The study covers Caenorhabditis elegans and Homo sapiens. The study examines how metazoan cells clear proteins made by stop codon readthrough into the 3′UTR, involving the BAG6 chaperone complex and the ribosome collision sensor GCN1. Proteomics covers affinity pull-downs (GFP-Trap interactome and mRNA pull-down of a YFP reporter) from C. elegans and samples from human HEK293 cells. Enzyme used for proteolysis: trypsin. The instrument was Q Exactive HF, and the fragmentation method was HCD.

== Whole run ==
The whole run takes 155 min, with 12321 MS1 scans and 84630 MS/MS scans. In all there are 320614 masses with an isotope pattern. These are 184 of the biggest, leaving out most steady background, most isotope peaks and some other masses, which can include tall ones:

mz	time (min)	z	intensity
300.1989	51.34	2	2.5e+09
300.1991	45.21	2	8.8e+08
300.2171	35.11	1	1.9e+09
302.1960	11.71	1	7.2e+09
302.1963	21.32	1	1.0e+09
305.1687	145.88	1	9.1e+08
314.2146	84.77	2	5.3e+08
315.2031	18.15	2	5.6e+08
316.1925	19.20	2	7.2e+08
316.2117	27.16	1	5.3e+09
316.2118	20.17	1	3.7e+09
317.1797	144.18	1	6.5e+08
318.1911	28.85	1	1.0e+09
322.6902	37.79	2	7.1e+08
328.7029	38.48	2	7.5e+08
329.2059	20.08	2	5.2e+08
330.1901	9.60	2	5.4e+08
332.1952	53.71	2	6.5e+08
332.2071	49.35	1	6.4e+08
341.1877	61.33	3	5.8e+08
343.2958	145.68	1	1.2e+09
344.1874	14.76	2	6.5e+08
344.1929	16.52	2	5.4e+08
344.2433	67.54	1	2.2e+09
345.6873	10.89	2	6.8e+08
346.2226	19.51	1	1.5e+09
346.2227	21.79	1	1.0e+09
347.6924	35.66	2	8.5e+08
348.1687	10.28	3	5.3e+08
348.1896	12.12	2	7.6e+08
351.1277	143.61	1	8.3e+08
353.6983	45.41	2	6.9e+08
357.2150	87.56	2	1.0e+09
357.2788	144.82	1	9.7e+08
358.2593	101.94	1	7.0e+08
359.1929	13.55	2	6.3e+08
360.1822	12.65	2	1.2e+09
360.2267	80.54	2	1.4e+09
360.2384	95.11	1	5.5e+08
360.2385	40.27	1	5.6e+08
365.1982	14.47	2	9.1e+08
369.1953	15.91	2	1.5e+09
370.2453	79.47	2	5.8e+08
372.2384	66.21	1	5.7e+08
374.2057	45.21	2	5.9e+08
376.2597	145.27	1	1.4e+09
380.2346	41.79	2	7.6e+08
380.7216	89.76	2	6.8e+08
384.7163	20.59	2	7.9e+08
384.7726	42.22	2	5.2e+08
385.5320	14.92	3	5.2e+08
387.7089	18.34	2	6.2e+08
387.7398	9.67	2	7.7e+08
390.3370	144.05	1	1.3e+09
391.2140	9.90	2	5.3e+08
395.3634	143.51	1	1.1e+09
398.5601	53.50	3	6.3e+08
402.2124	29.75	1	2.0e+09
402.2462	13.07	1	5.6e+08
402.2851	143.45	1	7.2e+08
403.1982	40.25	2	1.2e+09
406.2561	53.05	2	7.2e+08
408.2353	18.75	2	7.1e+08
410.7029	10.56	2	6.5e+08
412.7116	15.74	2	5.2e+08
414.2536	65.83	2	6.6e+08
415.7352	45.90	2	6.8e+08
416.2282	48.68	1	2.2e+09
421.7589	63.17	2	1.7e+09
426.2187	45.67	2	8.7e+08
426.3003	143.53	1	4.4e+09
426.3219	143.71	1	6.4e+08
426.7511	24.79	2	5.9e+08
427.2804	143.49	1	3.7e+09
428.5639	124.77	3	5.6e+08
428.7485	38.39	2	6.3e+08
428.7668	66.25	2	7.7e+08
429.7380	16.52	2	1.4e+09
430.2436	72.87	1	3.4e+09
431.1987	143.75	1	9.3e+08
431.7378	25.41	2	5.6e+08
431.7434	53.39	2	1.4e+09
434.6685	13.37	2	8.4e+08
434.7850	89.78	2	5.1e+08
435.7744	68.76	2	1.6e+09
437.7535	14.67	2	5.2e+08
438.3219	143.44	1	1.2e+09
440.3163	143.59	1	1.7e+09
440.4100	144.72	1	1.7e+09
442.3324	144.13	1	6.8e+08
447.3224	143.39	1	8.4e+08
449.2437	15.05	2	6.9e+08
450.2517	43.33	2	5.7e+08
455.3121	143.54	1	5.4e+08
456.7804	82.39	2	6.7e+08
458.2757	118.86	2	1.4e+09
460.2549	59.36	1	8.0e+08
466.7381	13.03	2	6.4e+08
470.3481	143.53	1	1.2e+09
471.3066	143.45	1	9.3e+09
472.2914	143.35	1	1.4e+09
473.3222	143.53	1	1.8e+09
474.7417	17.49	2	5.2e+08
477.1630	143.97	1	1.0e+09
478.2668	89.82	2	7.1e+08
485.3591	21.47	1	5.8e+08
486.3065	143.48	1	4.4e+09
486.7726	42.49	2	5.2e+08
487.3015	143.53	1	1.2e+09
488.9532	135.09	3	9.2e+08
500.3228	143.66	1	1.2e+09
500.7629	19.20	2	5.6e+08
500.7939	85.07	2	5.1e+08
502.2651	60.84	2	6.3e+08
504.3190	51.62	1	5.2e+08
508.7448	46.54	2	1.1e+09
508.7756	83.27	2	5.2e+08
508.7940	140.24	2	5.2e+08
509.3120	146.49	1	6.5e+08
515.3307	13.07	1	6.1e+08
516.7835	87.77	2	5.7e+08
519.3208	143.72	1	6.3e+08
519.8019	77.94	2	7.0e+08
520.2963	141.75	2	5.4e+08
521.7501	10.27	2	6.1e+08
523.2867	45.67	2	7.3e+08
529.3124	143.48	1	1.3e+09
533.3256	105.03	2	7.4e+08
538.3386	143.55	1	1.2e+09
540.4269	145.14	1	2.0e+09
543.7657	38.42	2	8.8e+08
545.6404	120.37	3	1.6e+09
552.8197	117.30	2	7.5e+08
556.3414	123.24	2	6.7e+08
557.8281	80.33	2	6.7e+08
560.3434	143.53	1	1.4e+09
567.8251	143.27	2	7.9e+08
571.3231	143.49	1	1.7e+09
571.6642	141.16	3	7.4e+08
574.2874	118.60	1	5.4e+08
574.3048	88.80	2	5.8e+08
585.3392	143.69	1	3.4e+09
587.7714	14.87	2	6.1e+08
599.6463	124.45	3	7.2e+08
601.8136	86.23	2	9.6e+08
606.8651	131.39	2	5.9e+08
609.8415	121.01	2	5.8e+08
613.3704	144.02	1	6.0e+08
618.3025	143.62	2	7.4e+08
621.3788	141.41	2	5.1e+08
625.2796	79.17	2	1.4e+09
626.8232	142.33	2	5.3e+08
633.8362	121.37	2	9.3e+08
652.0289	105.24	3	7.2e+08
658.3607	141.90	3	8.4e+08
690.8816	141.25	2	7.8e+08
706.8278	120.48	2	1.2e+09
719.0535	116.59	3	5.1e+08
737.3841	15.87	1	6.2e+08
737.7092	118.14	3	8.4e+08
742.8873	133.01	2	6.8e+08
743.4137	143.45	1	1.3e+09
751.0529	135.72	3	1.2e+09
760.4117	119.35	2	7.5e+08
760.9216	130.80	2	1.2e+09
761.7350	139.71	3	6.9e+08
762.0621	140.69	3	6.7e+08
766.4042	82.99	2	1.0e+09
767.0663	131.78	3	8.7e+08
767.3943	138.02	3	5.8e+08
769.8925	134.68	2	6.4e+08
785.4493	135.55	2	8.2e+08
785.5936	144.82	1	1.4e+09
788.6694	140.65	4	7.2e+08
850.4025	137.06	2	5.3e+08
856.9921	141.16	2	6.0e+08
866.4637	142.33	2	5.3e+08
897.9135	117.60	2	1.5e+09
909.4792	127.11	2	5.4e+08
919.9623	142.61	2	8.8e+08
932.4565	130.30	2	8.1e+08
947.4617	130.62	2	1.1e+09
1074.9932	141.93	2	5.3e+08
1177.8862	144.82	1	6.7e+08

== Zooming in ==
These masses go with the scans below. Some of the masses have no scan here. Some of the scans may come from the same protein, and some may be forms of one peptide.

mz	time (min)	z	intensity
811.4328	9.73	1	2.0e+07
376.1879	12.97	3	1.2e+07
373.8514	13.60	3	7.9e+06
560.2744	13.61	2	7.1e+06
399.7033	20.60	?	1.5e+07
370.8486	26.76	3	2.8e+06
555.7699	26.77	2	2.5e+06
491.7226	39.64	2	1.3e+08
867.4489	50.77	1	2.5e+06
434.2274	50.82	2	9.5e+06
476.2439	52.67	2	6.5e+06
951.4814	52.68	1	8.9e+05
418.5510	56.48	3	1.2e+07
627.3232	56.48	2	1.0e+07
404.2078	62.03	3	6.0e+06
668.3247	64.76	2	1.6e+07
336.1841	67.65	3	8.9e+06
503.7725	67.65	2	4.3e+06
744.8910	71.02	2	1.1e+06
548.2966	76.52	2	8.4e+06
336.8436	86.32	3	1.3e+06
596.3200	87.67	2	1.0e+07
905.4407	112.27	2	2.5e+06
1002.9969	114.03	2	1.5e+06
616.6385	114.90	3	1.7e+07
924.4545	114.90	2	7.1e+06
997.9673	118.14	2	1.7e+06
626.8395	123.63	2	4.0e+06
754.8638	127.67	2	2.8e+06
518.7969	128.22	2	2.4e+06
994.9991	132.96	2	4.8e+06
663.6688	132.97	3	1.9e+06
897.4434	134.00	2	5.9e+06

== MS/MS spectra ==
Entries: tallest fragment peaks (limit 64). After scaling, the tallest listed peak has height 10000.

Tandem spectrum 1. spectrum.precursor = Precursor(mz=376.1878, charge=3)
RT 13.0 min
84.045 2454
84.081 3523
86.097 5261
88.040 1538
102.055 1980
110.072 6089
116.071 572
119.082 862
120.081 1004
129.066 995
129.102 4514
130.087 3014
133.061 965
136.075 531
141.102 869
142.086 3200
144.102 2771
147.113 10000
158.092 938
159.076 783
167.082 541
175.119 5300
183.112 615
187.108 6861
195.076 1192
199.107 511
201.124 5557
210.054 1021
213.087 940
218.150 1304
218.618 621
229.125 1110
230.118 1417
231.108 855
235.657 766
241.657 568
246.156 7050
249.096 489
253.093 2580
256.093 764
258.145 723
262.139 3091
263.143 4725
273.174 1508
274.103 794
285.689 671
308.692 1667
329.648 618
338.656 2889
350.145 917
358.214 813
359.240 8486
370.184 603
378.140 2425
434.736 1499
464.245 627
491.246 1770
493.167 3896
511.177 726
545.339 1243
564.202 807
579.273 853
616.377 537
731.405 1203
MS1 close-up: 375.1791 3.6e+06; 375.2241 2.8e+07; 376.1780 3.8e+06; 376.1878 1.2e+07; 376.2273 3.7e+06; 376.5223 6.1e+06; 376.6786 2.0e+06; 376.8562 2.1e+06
Candidates:
  EEHDAK[Carboxymethyl]IAR - 75%
Protein: Small ribosomal subunit protein eS6 (rps-6, Q9NEN6), if the peptide is right
Assignments: {"175.119": "y1", "246.156": "y2", "359.240": "y3", "545.339": "y4", "273.174": "y4++", "616.377": "y5", "308.692": "y5++", "731.405": "y6", "434.736": "y7++", "511.177": "b4", "256.093": "b4++", "158.092": "y1-NH3", "378.140": "b3-H2O", "493.167": "b4-H2O", "564.202": "b5-H2O", "102.055": "a1", "370.184": "prec-H2O+++", "84.045": "immonium E-H2O", "86.097": "immonium L/I", "88.040": "immonium D", "110.072": "immonium H"}

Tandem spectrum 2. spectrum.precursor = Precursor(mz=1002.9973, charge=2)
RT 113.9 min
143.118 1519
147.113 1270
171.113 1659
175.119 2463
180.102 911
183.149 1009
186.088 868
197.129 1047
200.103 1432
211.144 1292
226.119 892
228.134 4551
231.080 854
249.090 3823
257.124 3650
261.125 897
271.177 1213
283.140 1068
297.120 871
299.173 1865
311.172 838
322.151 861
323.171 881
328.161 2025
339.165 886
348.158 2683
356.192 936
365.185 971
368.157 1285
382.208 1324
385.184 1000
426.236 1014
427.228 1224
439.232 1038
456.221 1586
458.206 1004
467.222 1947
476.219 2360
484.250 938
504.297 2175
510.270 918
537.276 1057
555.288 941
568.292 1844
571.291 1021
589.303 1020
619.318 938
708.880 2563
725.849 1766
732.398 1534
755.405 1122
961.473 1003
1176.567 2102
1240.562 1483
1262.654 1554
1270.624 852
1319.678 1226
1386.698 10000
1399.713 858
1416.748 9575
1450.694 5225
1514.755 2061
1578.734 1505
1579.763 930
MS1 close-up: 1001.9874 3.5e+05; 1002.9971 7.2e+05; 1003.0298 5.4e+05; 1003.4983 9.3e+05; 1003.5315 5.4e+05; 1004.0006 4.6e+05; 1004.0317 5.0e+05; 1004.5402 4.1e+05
Candidates:
  AVGAQGAPLSQNDIDFVM[Oxidation]R - 99%
Protein: ShKT domain-containing protein (tyr-4, O01497)
Assignments: {"175.119": "y1", "322.151": "y2", "568.292": "y4", "1240.562": "y10", "1450.694": "y12", "725.849": "y12++", "1578.734": "y14", "171.113": "b2", "228.134": "b3", "299.173": "b4", "427.228": "b5", "484.250": "b6", "555.288": "b7", "619.318": "y5-CH4SO", "732.398": "y6-CH4SO", "961.473": "y8-CH4SO", "1176.567": "y10-CH4SO", "1386.698": "y12-CH4SO", "1514.755": "y14-CH4SO", "467.222": "b6-NH3", "537.276": "b7-H2O", "143.118": "a2", "271.177": "a4", "226.119": "int(GAP)", "257.124": "int(GAQ)", "328.161": "int(AQGA)", "356.192": "int(VGAQ)", "426.236": "int(PLSQ)"}

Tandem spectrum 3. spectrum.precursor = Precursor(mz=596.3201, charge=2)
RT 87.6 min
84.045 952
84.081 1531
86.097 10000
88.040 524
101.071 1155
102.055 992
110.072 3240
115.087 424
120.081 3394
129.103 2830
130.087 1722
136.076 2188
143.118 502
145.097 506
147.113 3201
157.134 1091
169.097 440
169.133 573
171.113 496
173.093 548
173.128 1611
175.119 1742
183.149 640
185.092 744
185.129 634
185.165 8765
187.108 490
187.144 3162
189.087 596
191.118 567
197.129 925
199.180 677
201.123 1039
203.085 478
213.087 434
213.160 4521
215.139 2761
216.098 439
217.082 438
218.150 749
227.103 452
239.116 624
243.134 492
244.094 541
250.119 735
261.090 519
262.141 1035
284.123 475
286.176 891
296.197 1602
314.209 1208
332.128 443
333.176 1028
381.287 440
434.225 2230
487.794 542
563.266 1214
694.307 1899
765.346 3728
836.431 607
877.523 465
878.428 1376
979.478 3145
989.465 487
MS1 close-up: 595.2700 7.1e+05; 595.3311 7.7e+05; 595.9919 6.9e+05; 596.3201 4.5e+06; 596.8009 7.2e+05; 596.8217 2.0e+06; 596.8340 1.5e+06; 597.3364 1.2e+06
Candidates:
  VLTLAMETADK - 99%
Protein: Phosphoglucomutase-2 (pgm-2, O45934)
Assignments: {"147.113": "y1", "262.141": "y2", "333.176": "y3", "434.225": "y4", "563.266": "y5", "694.307": "y6", "765.346": "y7", "878.428": "y8", "979.478": "y9", "213.160": "b2", "314.209": "b3", "129.103": "y1-H2O", "130.087": "y1-NH3", "296.197": "b3-H2O", "185.165": "a2", "145.097": "int(TA-CO)", "157.134": "int(LA-CO)", "173.093": "int(TA)", "185.129": "int(LA)", "187.144": "int(LT-CO)", "197.129": "int(LT-H2O)", "203.085": "int(AM)", "215.139": "int(LT)", "261.090": "int(ME)", "286.176": "int(TLA)", "332.128": "int(AME)", "84.045": "immonium E-H2O", "84.081": "immonium K-NH3", "86.097": "immonium L/I", "88.040": "immonium D", "102.055": "immonium E"}

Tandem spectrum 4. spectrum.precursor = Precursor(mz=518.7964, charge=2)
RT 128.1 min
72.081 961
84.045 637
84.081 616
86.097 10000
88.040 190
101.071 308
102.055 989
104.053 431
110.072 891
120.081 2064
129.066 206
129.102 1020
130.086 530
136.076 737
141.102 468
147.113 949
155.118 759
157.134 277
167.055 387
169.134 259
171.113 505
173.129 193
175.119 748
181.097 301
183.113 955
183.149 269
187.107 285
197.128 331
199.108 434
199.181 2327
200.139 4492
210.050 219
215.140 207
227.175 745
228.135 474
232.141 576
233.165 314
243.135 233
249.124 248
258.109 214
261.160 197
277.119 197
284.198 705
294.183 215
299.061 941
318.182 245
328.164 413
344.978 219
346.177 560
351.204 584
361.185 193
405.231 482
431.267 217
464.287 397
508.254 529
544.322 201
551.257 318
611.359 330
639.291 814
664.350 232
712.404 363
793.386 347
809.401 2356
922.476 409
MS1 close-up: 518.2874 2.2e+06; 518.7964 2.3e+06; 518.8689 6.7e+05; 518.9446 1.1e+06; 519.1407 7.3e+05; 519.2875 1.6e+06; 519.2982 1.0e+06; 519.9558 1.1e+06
Candidates:
  NIPTFIGFK - 99%
Protein: tRNA (uracil(54)-C(5))-methyltransferase (trm-2a, Q9N5L0)
Assignments: {"147.113": "y1", "294.183": "y2", "351.204": "y3", "464.287": "y4", "611.359": "y5", "712.404": "y6", "405.231": "y7++", "228.135": "b2", "129.102": "y1-H2O", "130.086": "y1-NH3", "200.139": "a2", "171.113": "int(IG)", "181.097": "int(PT-H2O)", "199.108": "int(PT)", "233.165": "int(FI-CO)", "249.124": "int(TF)", "261.160": "int(FI)", "318.182": "int(FIG)", "328.164": "int(PTF-H2O)", "346.177": "int(PTF)", "84.081": "immonium K-NH3", "86.097": "immonium L/I", "120.081": "immonium F"}

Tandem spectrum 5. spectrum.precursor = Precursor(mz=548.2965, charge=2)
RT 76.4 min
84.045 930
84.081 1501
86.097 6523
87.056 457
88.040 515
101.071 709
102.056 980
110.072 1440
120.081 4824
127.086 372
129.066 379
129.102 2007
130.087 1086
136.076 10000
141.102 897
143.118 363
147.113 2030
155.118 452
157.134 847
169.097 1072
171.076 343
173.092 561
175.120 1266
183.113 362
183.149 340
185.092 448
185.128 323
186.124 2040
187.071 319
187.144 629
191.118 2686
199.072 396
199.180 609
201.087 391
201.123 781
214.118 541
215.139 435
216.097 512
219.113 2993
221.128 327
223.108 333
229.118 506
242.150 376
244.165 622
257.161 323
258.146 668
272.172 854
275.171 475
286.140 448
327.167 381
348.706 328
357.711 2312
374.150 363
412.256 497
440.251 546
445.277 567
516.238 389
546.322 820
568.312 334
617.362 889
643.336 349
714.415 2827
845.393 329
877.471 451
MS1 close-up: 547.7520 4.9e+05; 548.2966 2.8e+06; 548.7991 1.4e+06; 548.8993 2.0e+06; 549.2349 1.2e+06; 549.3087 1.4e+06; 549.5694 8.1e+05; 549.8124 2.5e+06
Candidates:
  FAYPATGLQK - 99%
Protein: Small ribosomal subunit protein eS6 (rps-6, Q9NEN6)
Assignments: {"147.113": "y1", "275.171": "y2", "445.277": "y4", "546.322": "y5", "617.362": "y6", "714.415": "y7", "357.711": "y7++", "877.471": "y8", "219.113": "b2", "129.102": "y1-H2O", "130.087": "y1-NH3", "257.161": "y2-H2O", "258.146": "y2-NH3", "348.706": "y7-H2O++", "191.118": "a2", "141.102": "int(PA-CO)", "169.097": "int(PA)", "173.092": "int(AT)", "242.150": "int(LQ)", "327.167": "int(PATG)", "440.251": "int(PATGL)", "568.312": "int(PATGLQ)", "84.045": "immonium Q-NH3", "84.081": "immonium K-NH3", "86.097": "immonium L/I", "101.071": "immonium Q", "120.081": "immonium F", "136.076": "immonium Y"}

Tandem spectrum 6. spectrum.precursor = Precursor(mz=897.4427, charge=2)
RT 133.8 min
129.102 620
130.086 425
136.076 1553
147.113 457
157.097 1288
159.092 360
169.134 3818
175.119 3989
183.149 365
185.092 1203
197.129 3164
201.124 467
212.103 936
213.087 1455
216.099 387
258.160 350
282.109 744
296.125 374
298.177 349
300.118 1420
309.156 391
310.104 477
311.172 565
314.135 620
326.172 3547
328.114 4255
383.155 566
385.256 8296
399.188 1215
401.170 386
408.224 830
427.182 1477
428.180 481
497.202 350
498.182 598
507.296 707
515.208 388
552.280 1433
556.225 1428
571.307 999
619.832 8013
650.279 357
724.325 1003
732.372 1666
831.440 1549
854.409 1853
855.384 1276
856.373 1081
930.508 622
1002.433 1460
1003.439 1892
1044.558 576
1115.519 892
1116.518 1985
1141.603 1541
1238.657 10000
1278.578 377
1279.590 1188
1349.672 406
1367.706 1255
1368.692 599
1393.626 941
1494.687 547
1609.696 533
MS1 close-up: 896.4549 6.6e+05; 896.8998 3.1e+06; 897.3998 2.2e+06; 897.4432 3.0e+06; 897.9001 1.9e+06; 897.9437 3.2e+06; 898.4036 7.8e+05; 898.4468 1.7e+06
Candidates:
  DDPVEPPNVVTMDPIR - 95%
Protein: Ras-related protein rab-6.2 (rab-6.2, Q22782)
Assignments: {"175.119": "y1", "385.256": "y3", "732.372": "y6", "831.440": "y7", "930.508": "y8", "1044.558": "y9", "1141.603": "y10", "571.307": "y10++", "1238.657": "y11", "619.832": "y11++", "1367.706": "y12", "328.114": "b3", "427.182": "b4", "556.225": "b5", "310.104": "b3-H2O", "300.118": "a3", "399.188": "a4", "169.134": "int(PV-CO)", "185.092": "int(DP-CO)", "197.129": "int(PV)", "201.124": "int(VT)", "212.103": "int(PN)", "213.087": "int(DP)", "309.156": "int(PPN)", "311.172": "int(PNV)", "326.172": "int(PVE)", "408.224": "int(PPNV)", "507.296": "int(PPNVV)"}

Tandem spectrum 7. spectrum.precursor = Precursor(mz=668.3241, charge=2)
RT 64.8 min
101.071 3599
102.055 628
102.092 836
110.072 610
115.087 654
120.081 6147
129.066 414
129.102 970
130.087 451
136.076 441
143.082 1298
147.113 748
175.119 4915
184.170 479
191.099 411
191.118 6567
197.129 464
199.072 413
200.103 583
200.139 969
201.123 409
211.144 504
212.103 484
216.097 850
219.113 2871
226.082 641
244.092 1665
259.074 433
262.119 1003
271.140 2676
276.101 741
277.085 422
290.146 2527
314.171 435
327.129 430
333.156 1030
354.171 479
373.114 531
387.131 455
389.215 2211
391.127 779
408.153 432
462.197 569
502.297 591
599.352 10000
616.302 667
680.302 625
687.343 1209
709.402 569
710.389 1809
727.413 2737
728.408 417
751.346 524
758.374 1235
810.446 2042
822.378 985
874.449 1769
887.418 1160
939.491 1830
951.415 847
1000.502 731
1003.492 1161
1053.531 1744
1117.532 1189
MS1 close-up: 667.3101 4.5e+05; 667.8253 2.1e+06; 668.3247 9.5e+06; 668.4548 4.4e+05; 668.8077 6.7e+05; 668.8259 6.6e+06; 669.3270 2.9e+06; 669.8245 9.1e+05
Candidates: no reliable match

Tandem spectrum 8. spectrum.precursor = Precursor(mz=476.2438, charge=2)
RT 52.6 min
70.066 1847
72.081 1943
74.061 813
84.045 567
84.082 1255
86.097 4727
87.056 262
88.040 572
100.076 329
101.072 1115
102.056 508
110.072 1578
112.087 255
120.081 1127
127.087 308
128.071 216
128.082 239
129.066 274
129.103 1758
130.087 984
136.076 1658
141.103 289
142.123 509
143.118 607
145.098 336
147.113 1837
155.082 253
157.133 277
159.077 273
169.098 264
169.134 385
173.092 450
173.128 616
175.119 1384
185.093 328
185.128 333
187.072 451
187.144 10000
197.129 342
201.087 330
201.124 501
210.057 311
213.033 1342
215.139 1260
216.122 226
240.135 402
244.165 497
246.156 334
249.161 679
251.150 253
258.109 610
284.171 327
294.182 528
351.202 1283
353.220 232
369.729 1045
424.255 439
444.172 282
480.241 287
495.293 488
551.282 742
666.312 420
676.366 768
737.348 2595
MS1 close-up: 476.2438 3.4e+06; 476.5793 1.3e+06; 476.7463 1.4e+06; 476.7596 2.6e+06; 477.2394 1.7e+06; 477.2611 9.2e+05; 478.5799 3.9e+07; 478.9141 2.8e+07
Candidates:
  TIADAEGFK - 99%
Protein: Phosphoglucomutase-2 (pgm-2, O45934)
Assignments: {"147.113": "y1", "294.182": "y2", "351.202": "y3", "480.241": "y4", "551.282": "y5", "666.312": "y6", "737.348": "y7", "215.139": "b2", "129.103": "y1-H2O", "130.087": "y1-NH3", "197.129": "b2-H2O", "74.061": "a1", "187.144": "a2", "157.133": "int(IA-CO)", "159.077": "int(AD-CO)", "173.092": "int(AE-CO)", "185.128": "int(IA)", "187.072": "int(AD)", "201.087": "int(AE)", "258.109": "int(ADA)", "84.045": "immonium E-H2O", "84.082": "immonium K-NH3", "86.097": "immonium L/I", "88.040": "immonium D", "102.056": "immonium E", "120.081": "immonium F"}

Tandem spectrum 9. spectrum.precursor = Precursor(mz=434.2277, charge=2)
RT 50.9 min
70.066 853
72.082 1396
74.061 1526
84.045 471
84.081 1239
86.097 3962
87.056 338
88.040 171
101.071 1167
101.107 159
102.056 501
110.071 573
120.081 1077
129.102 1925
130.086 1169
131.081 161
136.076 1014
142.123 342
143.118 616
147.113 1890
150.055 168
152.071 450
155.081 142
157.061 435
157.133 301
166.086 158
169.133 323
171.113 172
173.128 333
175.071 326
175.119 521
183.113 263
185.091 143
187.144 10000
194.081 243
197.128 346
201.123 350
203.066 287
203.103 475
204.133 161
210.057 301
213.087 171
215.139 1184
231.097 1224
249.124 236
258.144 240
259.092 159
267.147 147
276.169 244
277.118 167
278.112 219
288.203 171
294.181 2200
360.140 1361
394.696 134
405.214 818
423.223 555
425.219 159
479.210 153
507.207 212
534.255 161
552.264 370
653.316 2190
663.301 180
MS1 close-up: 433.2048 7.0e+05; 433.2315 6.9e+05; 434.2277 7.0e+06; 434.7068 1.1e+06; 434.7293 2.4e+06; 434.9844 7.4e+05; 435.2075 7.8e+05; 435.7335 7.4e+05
Candidates:
  TLTEEFK - 99%
Protein: Nematode polyprotein allergen related, post-translationnally cleaved, the diverse 14.5 kDa cleavage products bind lipids and retinol (164.6 kD) (Npa-1) (npa-1, G5EF32)
Assignments: {"147.113": "y1", "294.181": "y2", "423.223": "y3", "552.264": "y4", "653.316": "y5", "215.139": "b2", "129.102": "y1-H2O", "130.086": "y1-NH3", "276.169": "y2-H2O", "405.214": "y3-H2O", "534.255": "y4-H2O", "197.128": "b2-H2O", "74.061": "a1", "187.144": "a2", "425.219": "prec-H2O++", "203.103": "int(TE-CO)", "213.087": "int(TE-H2O)", "231.097": "int(TE)", "249.124": "int(EF-CO)", "259.092": "int(EE)", "277.118": "int(EF)", "360.140": "int(TEE)", "507.207": "int(TEEF)", "84.045": "immonium E-H2O", "84.081": "immonium K-NH3", "86.097": "immonium L/I", "101.107": "immonium K", "102.056": "immonium E", "120.081": "immonium F"}

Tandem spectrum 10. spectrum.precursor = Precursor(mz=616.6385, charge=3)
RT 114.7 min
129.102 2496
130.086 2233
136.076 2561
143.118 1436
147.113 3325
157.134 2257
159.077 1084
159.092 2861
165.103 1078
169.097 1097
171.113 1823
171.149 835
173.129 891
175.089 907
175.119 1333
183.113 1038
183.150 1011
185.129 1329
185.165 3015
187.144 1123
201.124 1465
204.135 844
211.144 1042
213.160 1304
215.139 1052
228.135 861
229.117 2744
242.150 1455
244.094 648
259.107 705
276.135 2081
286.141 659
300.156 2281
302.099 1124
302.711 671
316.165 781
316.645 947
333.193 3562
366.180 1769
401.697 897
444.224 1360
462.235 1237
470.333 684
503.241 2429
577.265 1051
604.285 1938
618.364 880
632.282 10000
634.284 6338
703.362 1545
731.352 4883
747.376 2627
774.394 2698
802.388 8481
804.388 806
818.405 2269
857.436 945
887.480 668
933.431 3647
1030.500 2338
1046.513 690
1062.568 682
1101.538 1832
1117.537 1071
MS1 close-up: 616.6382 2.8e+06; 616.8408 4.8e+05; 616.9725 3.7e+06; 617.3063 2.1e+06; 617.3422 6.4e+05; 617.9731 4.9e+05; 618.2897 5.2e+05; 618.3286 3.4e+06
Candidates:
  RMSQEVAIDALGDEWK - 99%
Protein: Small ribosomal subunit protein eS6 (rps-6, Q9NEN6)
Assignments: {"147.113": "y1", "333.193": "y2", "462.235": "y3", "577.265": "y4", "634.284": "y5", "818.405": "y7", "933.431": "y8", "1046.513": "y9", "503.241": "b4", "632.282": "b5", "316.645": "b5++", "731.352": "b6", "366.180": "b6++", "802.388": "b7", "401.697": "b7++", "1030.500": "b9", "1101.538": "b10", "129.102": "y1-H2O", "130.086": "y1-NH3", "316.165": "y2-NH3", "444.224": "y3-H2O", "604.285": "a5", "774.394": "a7", "143.118": "int(VA-CO)", "157.134": "int(AI-CO)", "171.113": "int(VA)", "185.129": "int(AI)", "201.124": "int(EV-CO)", "229.117": "int(EV)", "242.150": "int(ALG)", "286.141": "int(LGD)", "300.156": "int(EVA)", "302.099": "int(GDE)", "159.092": "immonium W"}

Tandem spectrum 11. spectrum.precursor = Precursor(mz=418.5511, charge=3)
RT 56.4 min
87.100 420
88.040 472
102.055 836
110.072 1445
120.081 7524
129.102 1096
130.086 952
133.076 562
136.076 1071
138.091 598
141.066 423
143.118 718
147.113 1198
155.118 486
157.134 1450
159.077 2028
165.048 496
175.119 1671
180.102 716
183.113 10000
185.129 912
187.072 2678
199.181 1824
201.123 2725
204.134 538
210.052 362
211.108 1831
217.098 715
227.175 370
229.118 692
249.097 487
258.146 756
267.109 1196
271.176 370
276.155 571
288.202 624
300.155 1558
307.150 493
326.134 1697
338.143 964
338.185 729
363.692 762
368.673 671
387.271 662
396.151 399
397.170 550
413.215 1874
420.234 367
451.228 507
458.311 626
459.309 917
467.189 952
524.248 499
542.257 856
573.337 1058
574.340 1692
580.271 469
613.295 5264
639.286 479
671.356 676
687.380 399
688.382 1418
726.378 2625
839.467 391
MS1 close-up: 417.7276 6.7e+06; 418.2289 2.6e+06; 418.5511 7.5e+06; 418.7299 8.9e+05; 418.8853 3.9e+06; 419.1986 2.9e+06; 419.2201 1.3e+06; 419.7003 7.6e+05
Candidates:
  EVDALIAEHEK - 99%
Protein: Proteasome subunit alpha type-4 (pas-3, Q9N599)
Assignments: {"147.113": "y1", "276.155": "y2", "413.215": "y3", "542.257": "y4", "613.295": "y5", "307.150": "y5++", "726.378": "y6", "363.692": "y6++", "839.467": "y7", "420.234": "y7++", "229.118": "b2", "129.102": "y1-H2O", "130.086": "y1-NH3", "258.146": "y2-H2O", "524.248": "y4-H2O", "211.108": "b2-H2O", "326.134": "b3-H2O", "397.170": "b4-H2O", "102.055": "a1", "201.123": "a2", "300.155": "int(DAL)", "396.151": "int(EHE)", "451.228": "int(IAEH)", "467.189": "int(AEHE)", "88.040": "immonium D", "110.072": "immonium H"}

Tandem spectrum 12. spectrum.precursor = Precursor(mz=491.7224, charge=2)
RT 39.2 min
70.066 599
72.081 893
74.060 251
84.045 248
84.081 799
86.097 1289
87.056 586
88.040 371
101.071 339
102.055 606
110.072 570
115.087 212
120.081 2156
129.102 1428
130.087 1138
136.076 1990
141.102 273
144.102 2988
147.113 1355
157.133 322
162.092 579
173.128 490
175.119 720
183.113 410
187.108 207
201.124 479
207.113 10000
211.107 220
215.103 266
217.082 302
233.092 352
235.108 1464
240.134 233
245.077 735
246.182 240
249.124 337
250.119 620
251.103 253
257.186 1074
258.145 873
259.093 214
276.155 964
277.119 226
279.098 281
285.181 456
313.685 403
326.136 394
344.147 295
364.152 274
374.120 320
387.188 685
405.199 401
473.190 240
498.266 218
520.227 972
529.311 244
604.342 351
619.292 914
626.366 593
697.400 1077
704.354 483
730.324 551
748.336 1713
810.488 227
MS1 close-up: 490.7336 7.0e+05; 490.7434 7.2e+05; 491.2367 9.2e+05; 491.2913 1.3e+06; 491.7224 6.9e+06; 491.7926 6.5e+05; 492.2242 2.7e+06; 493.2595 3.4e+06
Candidates:
  SFEVDEEK - 99%
Protein: Small ribosomal subunit protein eS6 (rps-6, Q9NEN6)
Assignments: {"147.113": "y1", "276.155": "y2", "405.199": "y3", "520.227": "y4", "619.292": "y5", "748.336": "y6", "235.108": "b2", "364.152": "b3", "129.102": "y1-H2O", "130.087": "y1-NH3", "258.145": "y2-H2O", "387.188": "y3-H2O", "730.324": "y6-H2O", "207.113": "a2", "187.108": "int(VD-CO)", "215.103": "int(VD)", "217.082": "int(DE-CO)", "245.077": "int(DE)", "249.124": "int(FE-CO)", "259.093": "int(EE)", "277.119": "int(FE)", "326.136": "int(EVD-H2O)", "344.147": "int(EVD)", "374.120": "int(DEE)", "473.190": "int(EVDE)", "72.081": "immonium V", "84.045": "immonium E-H2O", "84.081": "immonium K-NH3", "88.040": "immonium D", "102.055": "immonium E", "120.081": "immonium F"}

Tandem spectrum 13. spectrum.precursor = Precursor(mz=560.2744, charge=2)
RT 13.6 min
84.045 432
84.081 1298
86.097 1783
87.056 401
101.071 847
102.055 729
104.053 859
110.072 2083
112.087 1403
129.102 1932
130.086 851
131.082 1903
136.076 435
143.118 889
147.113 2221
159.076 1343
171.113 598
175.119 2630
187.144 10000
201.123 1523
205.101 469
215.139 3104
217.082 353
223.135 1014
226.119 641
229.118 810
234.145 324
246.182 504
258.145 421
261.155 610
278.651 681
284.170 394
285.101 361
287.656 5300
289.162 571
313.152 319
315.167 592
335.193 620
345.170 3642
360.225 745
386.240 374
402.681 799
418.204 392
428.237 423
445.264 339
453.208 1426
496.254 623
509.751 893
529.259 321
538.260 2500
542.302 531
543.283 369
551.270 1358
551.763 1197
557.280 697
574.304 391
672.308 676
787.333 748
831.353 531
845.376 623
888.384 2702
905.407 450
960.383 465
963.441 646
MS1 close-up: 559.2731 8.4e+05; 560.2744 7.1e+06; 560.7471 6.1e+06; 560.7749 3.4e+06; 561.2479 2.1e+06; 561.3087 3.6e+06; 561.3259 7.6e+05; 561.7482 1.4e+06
Candidates:
  TLTDDERNR - 99%
Protein: ShKT domain-containing protein (tyr-4, O01497)
Assignments: {"175.119": "y1", "289.162": "y2", "445.264": "y3", "574.304": "y4", "287.656": "y4++", "345.170": "y5++", "402.681": "y6++", "905.407": "y7", "453.208": "y7++", "509.751": "y8++", "215.139": "b2", "428.237": "y3-NH3", "557.280": "y4-NH3", "278.651": "y4-H2O++", "672.308": "y5-NH3", "787.333": "y6-NH3", "888.384": "y7-NH3", "187.144": "a2", "551.270": "prec-H2O++", "551.763": "prec-NH3++", "217.082": "int(TD)", "84.045": "immonium E-H2O", "86.097": "immonium L/I", "87.056": "immonium N", "102.055": "immonium E", "112.087": "immonium R-NH3"}

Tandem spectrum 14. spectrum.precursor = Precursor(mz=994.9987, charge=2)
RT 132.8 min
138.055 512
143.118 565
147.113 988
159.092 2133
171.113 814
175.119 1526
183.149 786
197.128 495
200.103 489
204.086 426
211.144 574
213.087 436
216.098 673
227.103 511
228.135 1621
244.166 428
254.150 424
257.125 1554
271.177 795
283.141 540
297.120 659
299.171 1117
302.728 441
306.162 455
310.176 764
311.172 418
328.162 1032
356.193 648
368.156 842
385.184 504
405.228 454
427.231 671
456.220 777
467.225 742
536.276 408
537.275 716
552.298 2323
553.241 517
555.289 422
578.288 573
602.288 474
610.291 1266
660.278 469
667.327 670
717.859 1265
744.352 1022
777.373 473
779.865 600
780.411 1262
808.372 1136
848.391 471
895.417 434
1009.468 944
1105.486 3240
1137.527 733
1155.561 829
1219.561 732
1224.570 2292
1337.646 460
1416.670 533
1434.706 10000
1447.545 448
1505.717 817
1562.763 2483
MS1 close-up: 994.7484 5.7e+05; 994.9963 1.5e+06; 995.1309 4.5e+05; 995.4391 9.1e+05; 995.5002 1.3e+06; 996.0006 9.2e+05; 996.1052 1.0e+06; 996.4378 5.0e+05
Against scan 2, the neutral mass is about 16.00 Da lighter. The peaks in common include scan 2's b2, b3, b4, b5, b7 and y1. Shifted by that mass, divided by the ion's charge: that scan's y2 to 306.162, y4 to 552.298, y10 to 1224.570, y12 to 1434.706, y12++ to 717.859.
Candidates:
  AVGAQGAPLSQNDIDFVMR - 99%
Protein: ShKT domain-containing protein (tyr-4, O01497)
Assignments: {"175.119": "y1", "306.162": "y2", "405.228": "y3", "552.298": "y4", "667.327": "y5", "780.411": "y6", "1009.468": "y8", "1137.527": "y9", "1224.570": "y10", "1337.646": "y11", "1434.706": "y12", "717.859": "y12++", "1505.717": "y13", "1562.763": "y14", "171.113": "b2", "228.135": "b3", "299.171": "b4", "427.231": "b5", "555.289": "b7", "467.225": "b6-NH3", "537.275": "b7-H2O", "143.118": "a2", "271.177": "a4", "183.149": "int(PL-CO)", "200.103": "int(AQ)", "211.144": "int(PL)", "216.098": "int(SQ)", "257.125": "int(GAQ)", "328.162": "int(AQGA)", "356.193": "int(VGAQ)"}

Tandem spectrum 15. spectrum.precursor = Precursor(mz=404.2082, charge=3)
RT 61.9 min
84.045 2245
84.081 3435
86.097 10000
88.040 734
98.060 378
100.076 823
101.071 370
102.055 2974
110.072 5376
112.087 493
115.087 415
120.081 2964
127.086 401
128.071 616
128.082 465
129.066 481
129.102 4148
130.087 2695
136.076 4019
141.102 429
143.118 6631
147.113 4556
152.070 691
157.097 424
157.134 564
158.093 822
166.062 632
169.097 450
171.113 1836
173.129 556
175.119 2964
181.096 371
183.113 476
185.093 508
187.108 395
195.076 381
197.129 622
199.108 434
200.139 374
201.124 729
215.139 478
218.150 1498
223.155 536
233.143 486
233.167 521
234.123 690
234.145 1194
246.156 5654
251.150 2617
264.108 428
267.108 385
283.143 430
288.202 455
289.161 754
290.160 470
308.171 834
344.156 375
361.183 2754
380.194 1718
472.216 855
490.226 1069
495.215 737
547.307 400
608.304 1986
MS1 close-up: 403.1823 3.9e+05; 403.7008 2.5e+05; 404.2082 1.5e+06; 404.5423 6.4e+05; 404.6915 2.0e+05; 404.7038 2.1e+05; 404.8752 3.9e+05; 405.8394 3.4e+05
Candidates: no peptide assigned

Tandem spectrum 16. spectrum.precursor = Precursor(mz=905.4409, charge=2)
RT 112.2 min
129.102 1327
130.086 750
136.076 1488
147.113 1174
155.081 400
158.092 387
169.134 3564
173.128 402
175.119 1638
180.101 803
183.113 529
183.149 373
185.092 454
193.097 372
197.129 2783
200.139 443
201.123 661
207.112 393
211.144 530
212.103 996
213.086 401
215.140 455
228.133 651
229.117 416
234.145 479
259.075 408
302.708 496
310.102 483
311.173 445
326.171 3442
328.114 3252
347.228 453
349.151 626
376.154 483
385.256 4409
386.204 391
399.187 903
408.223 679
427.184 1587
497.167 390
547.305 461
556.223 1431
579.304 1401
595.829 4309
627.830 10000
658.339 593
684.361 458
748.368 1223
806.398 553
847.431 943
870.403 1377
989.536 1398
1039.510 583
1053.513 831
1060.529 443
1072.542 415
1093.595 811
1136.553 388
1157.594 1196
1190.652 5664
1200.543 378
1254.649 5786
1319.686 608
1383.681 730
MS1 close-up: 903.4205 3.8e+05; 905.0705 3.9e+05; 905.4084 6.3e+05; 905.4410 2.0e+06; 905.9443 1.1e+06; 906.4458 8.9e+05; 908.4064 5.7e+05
Relative to scan 6, this peptide measures about 16.00 Da heavier. Shared peaks include scan 6's b3, b4, b5, y1 and y3. Shifted by that mass, divided by the ion's charge: scan 6's y6 to 748.368, y7 to 847.431, y10 to 1157.594, y10++ to 579.304, y11 to 1254.649.
Candidates:
  DDPVEPPNVVTM[Oxidation]DPIR - 99%
Protein: Ras-related protein rab-6.2 (rab-6.2, Q22782)
Assignments: {"175.119": "y1", "385.256": "y3", "748.368": "y6", "847.431": "y7", "1157.594": "y10", "579.304": "y10++", "1254.649": "y11", "627.830": "y11++", "1383.681": "y12", "328.114": "b3", "427.184": "b4", "556.223": "b5", "158.092": "y1-NH3", "1093.595": "y10-CH4SO", "547.305": "y10-CH4SO++", "1190.652": "y11-CH4SO", "595.829": "y11-CH4SO++", "310.102": "b3-H2O", "399.187": "a4", "169.134": "int(PV-CO)", "173.128": "int(VT-CO)", "183.113": "int(VT-H2O)", "183.149": "int(PI-CO)", "185.092": "int(DP-CO)", "197.129": "int(PV)", "201.123": "int(VT)", "211.144": "int(PI)", "212.103": "int(PN)", "213.086": "int(DP)", "229.117": "int(VE)", "311.173": "int(PNV)", "326.171": "int(PVE)", "408.223": "int(PPNV)"}

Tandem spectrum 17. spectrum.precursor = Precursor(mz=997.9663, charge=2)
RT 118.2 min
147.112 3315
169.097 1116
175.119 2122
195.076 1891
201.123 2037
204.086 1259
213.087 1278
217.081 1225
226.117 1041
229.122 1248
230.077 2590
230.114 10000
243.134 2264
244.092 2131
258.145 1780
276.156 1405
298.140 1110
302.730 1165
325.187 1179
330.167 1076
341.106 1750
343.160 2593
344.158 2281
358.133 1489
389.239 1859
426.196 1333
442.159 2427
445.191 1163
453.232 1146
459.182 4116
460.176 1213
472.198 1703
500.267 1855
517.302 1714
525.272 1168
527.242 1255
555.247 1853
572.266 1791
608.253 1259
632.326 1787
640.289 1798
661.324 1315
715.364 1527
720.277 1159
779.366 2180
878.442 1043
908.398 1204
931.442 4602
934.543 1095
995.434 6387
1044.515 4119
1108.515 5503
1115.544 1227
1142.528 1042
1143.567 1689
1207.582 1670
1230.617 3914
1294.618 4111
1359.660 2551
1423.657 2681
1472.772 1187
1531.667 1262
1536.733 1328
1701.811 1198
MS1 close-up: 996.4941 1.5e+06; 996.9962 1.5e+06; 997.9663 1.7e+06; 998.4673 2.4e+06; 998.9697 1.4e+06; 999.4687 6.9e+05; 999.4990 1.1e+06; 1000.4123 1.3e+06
Candidates:
  TQNDLESVISEM[Oxidation]DQLEK - 99%
Protein: Phosphoglucomutase-2 (pgm-2, O45934)
Assignments: {"147.112": "y1", "276.156": "y2", "389.239": "y3", "517.302": "y4", "632.326": "y5", "779.366": "y6", "908.398": "y7", "995.434": "y8", "1108.515": "y9", "1207.582": "y10", "1294.618": "y11", "1423.657": "y12", "1536.733": "y13", "230.114": "b2", "344.158": "b3", "459.182": "b4", "572.266": "b5", "258.145": "y2-H2O", "500.267": "y4-NH3", "715.364": "y6-CH4SO", "1044.515": "y9-CH4SO", "1230.617": "y11-CH4SO", "1359.660": "y12-CH4SO", "1701.811": "y15-CH4SO", "213.087": "b2-NH3", "442.159": "b4-NH3", "555.247": "b5-NH3", "201.123": "int(IS)", "217.081": "int(ES)", "230.077": "int(ND)", "243.134": "int(LE)", "244.092": "int(DQ)", "330.167": "int(LES)", "343.160": "int(NDL)", "358.133": "int(QND)", "445.191": "int(DLES)"}

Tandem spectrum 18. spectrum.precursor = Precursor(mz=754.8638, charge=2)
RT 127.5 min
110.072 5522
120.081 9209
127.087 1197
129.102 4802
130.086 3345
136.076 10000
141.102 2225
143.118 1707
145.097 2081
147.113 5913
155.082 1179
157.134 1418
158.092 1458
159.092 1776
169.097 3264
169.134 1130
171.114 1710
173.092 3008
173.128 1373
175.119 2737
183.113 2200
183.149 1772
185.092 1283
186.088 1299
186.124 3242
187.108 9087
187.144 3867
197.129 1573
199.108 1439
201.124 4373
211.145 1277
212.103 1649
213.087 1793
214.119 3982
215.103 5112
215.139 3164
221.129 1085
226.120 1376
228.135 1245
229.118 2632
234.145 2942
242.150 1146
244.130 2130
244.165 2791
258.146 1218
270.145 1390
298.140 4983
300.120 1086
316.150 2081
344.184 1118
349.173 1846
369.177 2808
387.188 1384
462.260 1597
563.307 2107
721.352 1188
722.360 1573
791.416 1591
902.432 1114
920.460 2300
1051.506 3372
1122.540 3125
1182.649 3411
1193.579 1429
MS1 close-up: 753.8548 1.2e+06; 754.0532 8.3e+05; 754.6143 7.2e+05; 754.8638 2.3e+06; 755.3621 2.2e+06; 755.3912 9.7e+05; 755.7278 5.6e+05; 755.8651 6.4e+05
Candidates:
  DVTAAMEDLTLDSK - 99%
Protein: CABIT domain-containing protein (C35E7.6, O61770)
Assignments: {"147.113": "y1", "234.145": "y2", "349.173": "y3", "462.260": "y4", "563.307": "y5", "791.416": "y7", "920.460": "y8", "1051.506": "y9", "1122.540": "y10", "1193.579": "y11", "215.103": "b2", "316.150": "b3", "387.188": "b4", "129.102": "y1-H2O", "130.086": "y1-NH3", "298.140": "b3-H2O", "369.177": "b4-H2O", "187.108": "a2", "226.120": "int(TAA-H2O)", "244.130": "int(TAA)"}

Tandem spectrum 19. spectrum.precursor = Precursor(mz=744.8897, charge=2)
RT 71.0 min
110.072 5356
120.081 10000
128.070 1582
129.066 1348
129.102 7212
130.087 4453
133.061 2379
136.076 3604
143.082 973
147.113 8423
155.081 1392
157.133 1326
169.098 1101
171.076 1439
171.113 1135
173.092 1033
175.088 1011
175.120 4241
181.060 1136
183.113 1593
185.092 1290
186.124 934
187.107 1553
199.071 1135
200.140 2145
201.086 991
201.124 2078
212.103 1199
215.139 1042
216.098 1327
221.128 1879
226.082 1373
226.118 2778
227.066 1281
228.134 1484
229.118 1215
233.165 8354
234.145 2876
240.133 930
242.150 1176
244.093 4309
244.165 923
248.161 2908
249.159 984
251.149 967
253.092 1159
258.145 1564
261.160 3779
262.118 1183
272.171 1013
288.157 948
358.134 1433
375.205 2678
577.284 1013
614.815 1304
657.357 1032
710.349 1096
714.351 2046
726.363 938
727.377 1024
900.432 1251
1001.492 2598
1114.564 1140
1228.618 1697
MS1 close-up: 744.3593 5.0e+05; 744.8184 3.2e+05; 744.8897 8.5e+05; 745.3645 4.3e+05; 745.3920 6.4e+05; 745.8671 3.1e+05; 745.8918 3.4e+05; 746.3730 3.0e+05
Candidates:
  LFNLTK[Carboxymethyl]HDDVTK - 75%
Protein: Small ribosomal subunit protein eS6 (rps-6, Q9NEN6), if the peptide is right
Assignments: {"147.113": "y1", "248.161": "y2", "577.284": "y5", "714.351": "y6", "1001.492": "y8", "1114.564": "y9", "1228.618": "y10", "614.815": "y10++", "261.160": "b2", "375.205": "b3", "129.102": "y1-H2O", "130.087": "y1-NH3", "233.165": "a2", "183.113": "int(VT-H2O)", "200.140": "int(NL-CO)", "201.124": "int(VT)", "215.139": "int(LT)", "228.134": "int(NL)", "253.092": "int(HD)", "262.118": "int(FN)", "288.157": "int(TK[Carboxymethyl])", "110.072": "immonium H", "120.081": "immonium F"}

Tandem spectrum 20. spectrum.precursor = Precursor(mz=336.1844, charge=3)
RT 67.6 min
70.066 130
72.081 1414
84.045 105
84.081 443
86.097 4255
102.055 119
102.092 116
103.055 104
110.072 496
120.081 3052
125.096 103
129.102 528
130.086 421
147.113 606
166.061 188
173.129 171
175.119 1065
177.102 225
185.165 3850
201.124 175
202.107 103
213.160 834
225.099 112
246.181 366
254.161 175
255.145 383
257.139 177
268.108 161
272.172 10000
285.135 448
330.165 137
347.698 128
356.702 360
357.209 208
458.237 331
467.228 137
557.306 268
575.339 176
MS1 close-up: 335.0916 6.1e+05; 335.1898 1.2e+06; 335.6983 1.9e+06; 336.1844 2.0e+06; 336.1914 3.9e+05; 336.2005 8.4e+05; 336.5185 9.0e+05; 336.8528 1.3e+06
Candidates:
  FFHSLEVK - 99%
Protein: Protein RER1 homolog (rer-1, P52879)
Assignments: {"147.113": "y1", "246.181": "y2", "575.339": "y5", "356.702": "y6++", "129.102": "y1-H2O", "130.086": "y1-NH3", "357.209": "y3-H2O", "347.698": "y6-H2O++", "330.165": "int(SLE)", "467.228": "int(HSLE)", "72.081": "immonium V", "84.045": "immonium E-H2O", "84.081": "immonium K-NH3", "86.097": "immonium L/I", "102.055": "immonium E", "110.072": "immonium H", "120.081": "immonium F"}

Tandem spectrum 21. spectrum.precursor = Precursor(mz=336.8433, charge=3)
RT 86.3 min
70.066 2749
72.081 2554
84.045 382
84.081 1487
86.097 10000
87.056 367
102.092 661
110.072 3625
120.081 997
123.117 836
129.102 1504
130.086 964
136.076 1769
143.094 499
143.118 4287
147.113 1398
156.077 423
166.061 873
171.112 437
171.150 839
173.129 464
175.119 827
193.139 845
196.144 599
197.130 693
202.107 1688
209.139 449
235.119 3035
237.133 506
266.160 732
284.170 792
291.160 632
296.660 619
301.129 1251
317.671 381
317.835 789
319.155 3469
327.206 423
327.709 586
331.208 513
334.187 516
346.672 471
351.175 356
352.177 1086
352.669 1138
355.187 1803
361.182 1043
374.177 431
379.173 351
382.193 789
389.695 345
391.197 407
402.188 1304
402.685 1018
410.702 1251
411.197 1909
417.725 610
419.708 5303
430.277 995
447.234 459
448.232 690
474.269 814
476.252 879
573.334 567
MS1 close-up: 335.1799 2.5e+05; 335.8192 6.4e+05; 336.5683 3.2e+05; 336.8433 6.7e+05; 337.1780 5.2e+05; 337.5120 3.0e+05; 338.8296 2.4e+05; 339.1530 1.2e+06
Candidates: unassigned

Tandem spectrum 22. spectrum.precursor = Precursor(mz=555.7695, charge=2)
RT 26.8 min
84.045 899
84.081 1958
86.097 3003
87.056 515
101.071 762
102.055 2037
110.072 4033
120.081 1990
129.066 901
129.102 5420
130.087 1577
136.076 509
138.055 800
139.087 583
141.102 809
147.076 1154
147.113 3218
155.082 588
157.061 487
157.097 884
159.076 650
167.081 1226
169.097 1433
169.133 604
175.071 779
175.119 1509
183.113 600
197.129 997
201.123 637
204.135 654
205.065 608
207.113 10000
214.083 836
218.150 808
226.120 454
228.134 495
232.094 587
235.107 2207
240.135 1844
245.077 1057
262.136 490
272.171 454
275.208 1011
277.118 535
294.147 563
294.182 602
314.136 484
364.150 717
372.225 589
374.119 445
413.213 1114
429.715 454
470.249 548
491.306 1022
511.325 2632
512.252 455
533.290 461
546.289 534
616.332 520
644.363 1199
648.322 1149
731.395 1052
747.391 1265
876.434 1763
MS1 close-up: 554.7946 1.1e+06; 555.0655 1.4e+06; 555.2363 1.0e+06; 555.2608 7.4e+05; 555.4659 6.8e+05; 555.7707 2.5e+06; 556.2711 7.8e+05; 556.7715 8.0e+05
Relative to scan 12, this peptide measures about 128.09 Da heavier. Shared peaks include scan 12's b2, b3 and y1. Moved by the same mass: scan 12's y3 to 533.290 (y4 here), y4 to 648.322 (y5 here), y5 to 747.391 (y6 here), y6 to 876.434 (y7 here).
Candidates:
  SFEVDEEKK - 99%
Protein: Small ribosomal subunit protein eS6 (rps-6, Q9NEN6)
Assignments: {"147.113": "y1", "275.208": "y2", "533.290": "y4", "648.322": "y5", "747.391": "y6", "876.434": "y7", "512.252": "y8++", "235.107": "b2", "364.150": "b3", "129.102": "y1-H2O", "130.087": "y1-NH3", "429.715": "y7-H2O++", "207.113": "a2", "374.119": "int(DEE)", "84.045": "immonium E-H2O", "84.081": "immonium K-NH3", "102.055": "immonium E", "120.081": "immonium F"}

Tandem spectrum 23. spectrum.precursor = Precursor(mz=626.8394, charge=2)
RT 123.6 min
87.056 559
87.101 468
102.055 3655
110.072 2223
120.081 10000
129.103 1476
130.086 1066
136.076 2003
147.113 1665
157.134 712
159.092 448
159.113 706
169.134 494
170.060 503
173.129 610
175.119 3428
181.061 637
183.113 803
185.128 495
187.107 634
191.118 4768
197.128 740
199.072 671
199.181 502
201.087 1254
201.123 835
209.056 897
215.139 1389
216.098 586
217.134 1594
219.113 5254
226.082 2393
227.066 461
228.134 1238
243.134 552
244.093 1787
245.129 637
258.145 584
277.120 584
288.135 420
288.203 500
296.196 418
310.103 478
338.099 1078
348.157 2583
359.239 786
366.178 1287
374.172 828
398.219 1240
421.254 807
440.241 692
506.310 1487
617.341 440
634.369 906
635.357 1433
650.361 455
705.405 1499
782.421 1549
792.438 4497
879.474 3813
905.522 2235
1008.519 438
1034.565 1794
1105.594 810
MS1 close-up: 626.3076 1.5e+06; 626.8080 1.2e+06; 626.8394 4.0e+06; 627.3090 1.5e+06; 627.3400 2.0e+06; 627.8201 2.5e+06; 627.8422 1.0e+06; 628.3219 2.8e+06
Candidates:
  FAELSANVFVR - 99%
Protein: Phosphoglucomutase-2 (pgm-2, O45934)
Assignments: {"175.119": "y1", "421.254": "y3", "634.369": "y5", "705.405": "y6", "792.438": "y7", "905.522": "y8", "1034.565": "y9", "1105.594": "y10", "219.113": "b2", "348.157": "b3", "617.341": "y5-NH3", "191.118": "a2", "173.129": "int(LS-CO)", "183.113": "int(LS-H2O)", "201.087": "int(AE)", "201.123": "int(LS)", "215.139": "int(EL-CO)", "243.134": "int(EL)", "87.056": "immonium N", "102.055": "immonium E", "120.081": "immonium F"}

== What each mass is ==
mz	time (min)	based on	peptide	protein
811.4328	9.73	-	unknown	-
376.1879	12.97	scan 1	EEHDAK[Carboxymethyl]IAR (uncertain)	rps-6, if the peptide is right
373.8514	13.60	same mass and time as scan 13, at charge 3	TLTDDERNR	tyr-4
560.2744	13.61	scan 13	TLTDDERNR	tyr-4
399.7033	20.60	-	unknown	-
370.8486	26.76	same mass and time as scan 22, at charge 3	SFEVDEEKK	rps-6
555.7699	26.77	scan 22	SFEVDEEKK	rps-6
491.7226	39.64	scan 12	SFEVDEEK	rps-6
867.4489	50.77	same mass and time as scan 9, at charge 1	TLTEEFK	npa-1
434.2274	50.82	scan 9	TLTEEFK	npa-1
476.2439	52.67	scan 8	TIADAEGFK	pgm-2
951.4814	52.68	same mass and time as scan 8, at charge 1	TIADAEGFK	pgm-2
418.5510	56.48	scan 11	EVDALIAEHEK	pas-3
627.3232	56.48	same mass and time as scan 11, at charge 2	EVDALIAEHEK	pas-3
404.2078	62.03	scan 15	unknown	-
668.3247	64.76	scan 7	unknown	-
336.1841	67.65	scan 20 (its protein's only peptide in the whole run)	FFHSLEVK	rer-1 (rests on one peptide)
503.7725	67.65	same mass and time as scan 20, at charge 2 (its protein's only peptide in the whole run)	FFHSLEVK	rer-1 (rests on one peptide)
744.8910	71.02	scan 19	LFNLTK[Carboxymethyl]HDDVTK (uncertain)	rps-6, if the peptide is right
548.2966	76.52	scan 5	FAYPATGLQK	rps-6
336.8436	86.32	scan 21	unknown	-
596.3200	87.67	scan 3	VLTLAMETADK	pgm-2
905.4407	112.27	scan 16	DDPVEPPNVVTM[Oxidation]DPIR	rab-6.2
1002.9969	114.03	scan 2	AVGAQGAPLSQNDIDFVM[Oxidation]R	tyr-4
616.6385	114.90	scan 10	RMSQEVAIDALGDEWK	rps-6
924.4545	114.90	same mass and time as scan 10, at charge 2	RMSQEVAIDALGDEWK	rps-6
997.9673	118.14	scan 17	TQNDLESVISEM[Oxidation]DQLEK	pgm-2
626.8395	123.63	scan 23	FAELSANVFVR	pgm-2
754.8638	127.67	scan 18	DVTAAMEDLTLDSK	C35E7.6
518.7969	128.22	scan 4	NIPTFIGFK	trm-2a
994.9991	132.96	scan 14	AVGAQGAPLSQNDIDFVMR	tyr-4
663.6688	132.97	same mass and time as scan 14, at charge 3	AVGAQGAPLSQNDIDFVMR	tyr-4
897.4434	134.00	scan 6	DDPVEPPNVVTMDPIR	rab-6.2

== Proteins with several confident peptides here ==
- Scans 2, 13 and 14: 2 peptides of ShKT domain-containing protein (tyr-4, O01497). These scans cover residues 115-123 and 234-252 of its 751 residues.
- Scans 3, 8, 17 and 23: 4 peptides of Phosphoglucomutase-2 (pgm-2, O45934). These scans cover residues 106-116, 289-299, 372-380 and 561-577 of its 595 residues.
- Scans 5, 10, 12 and 22: 4 peptides of Small ribosomal subunit protein eS6 (rps-6, Q9NEN6). These scans cover residues 5-23 and 31-46 of its 246 residues. Scans 1 and 19 may belong here too.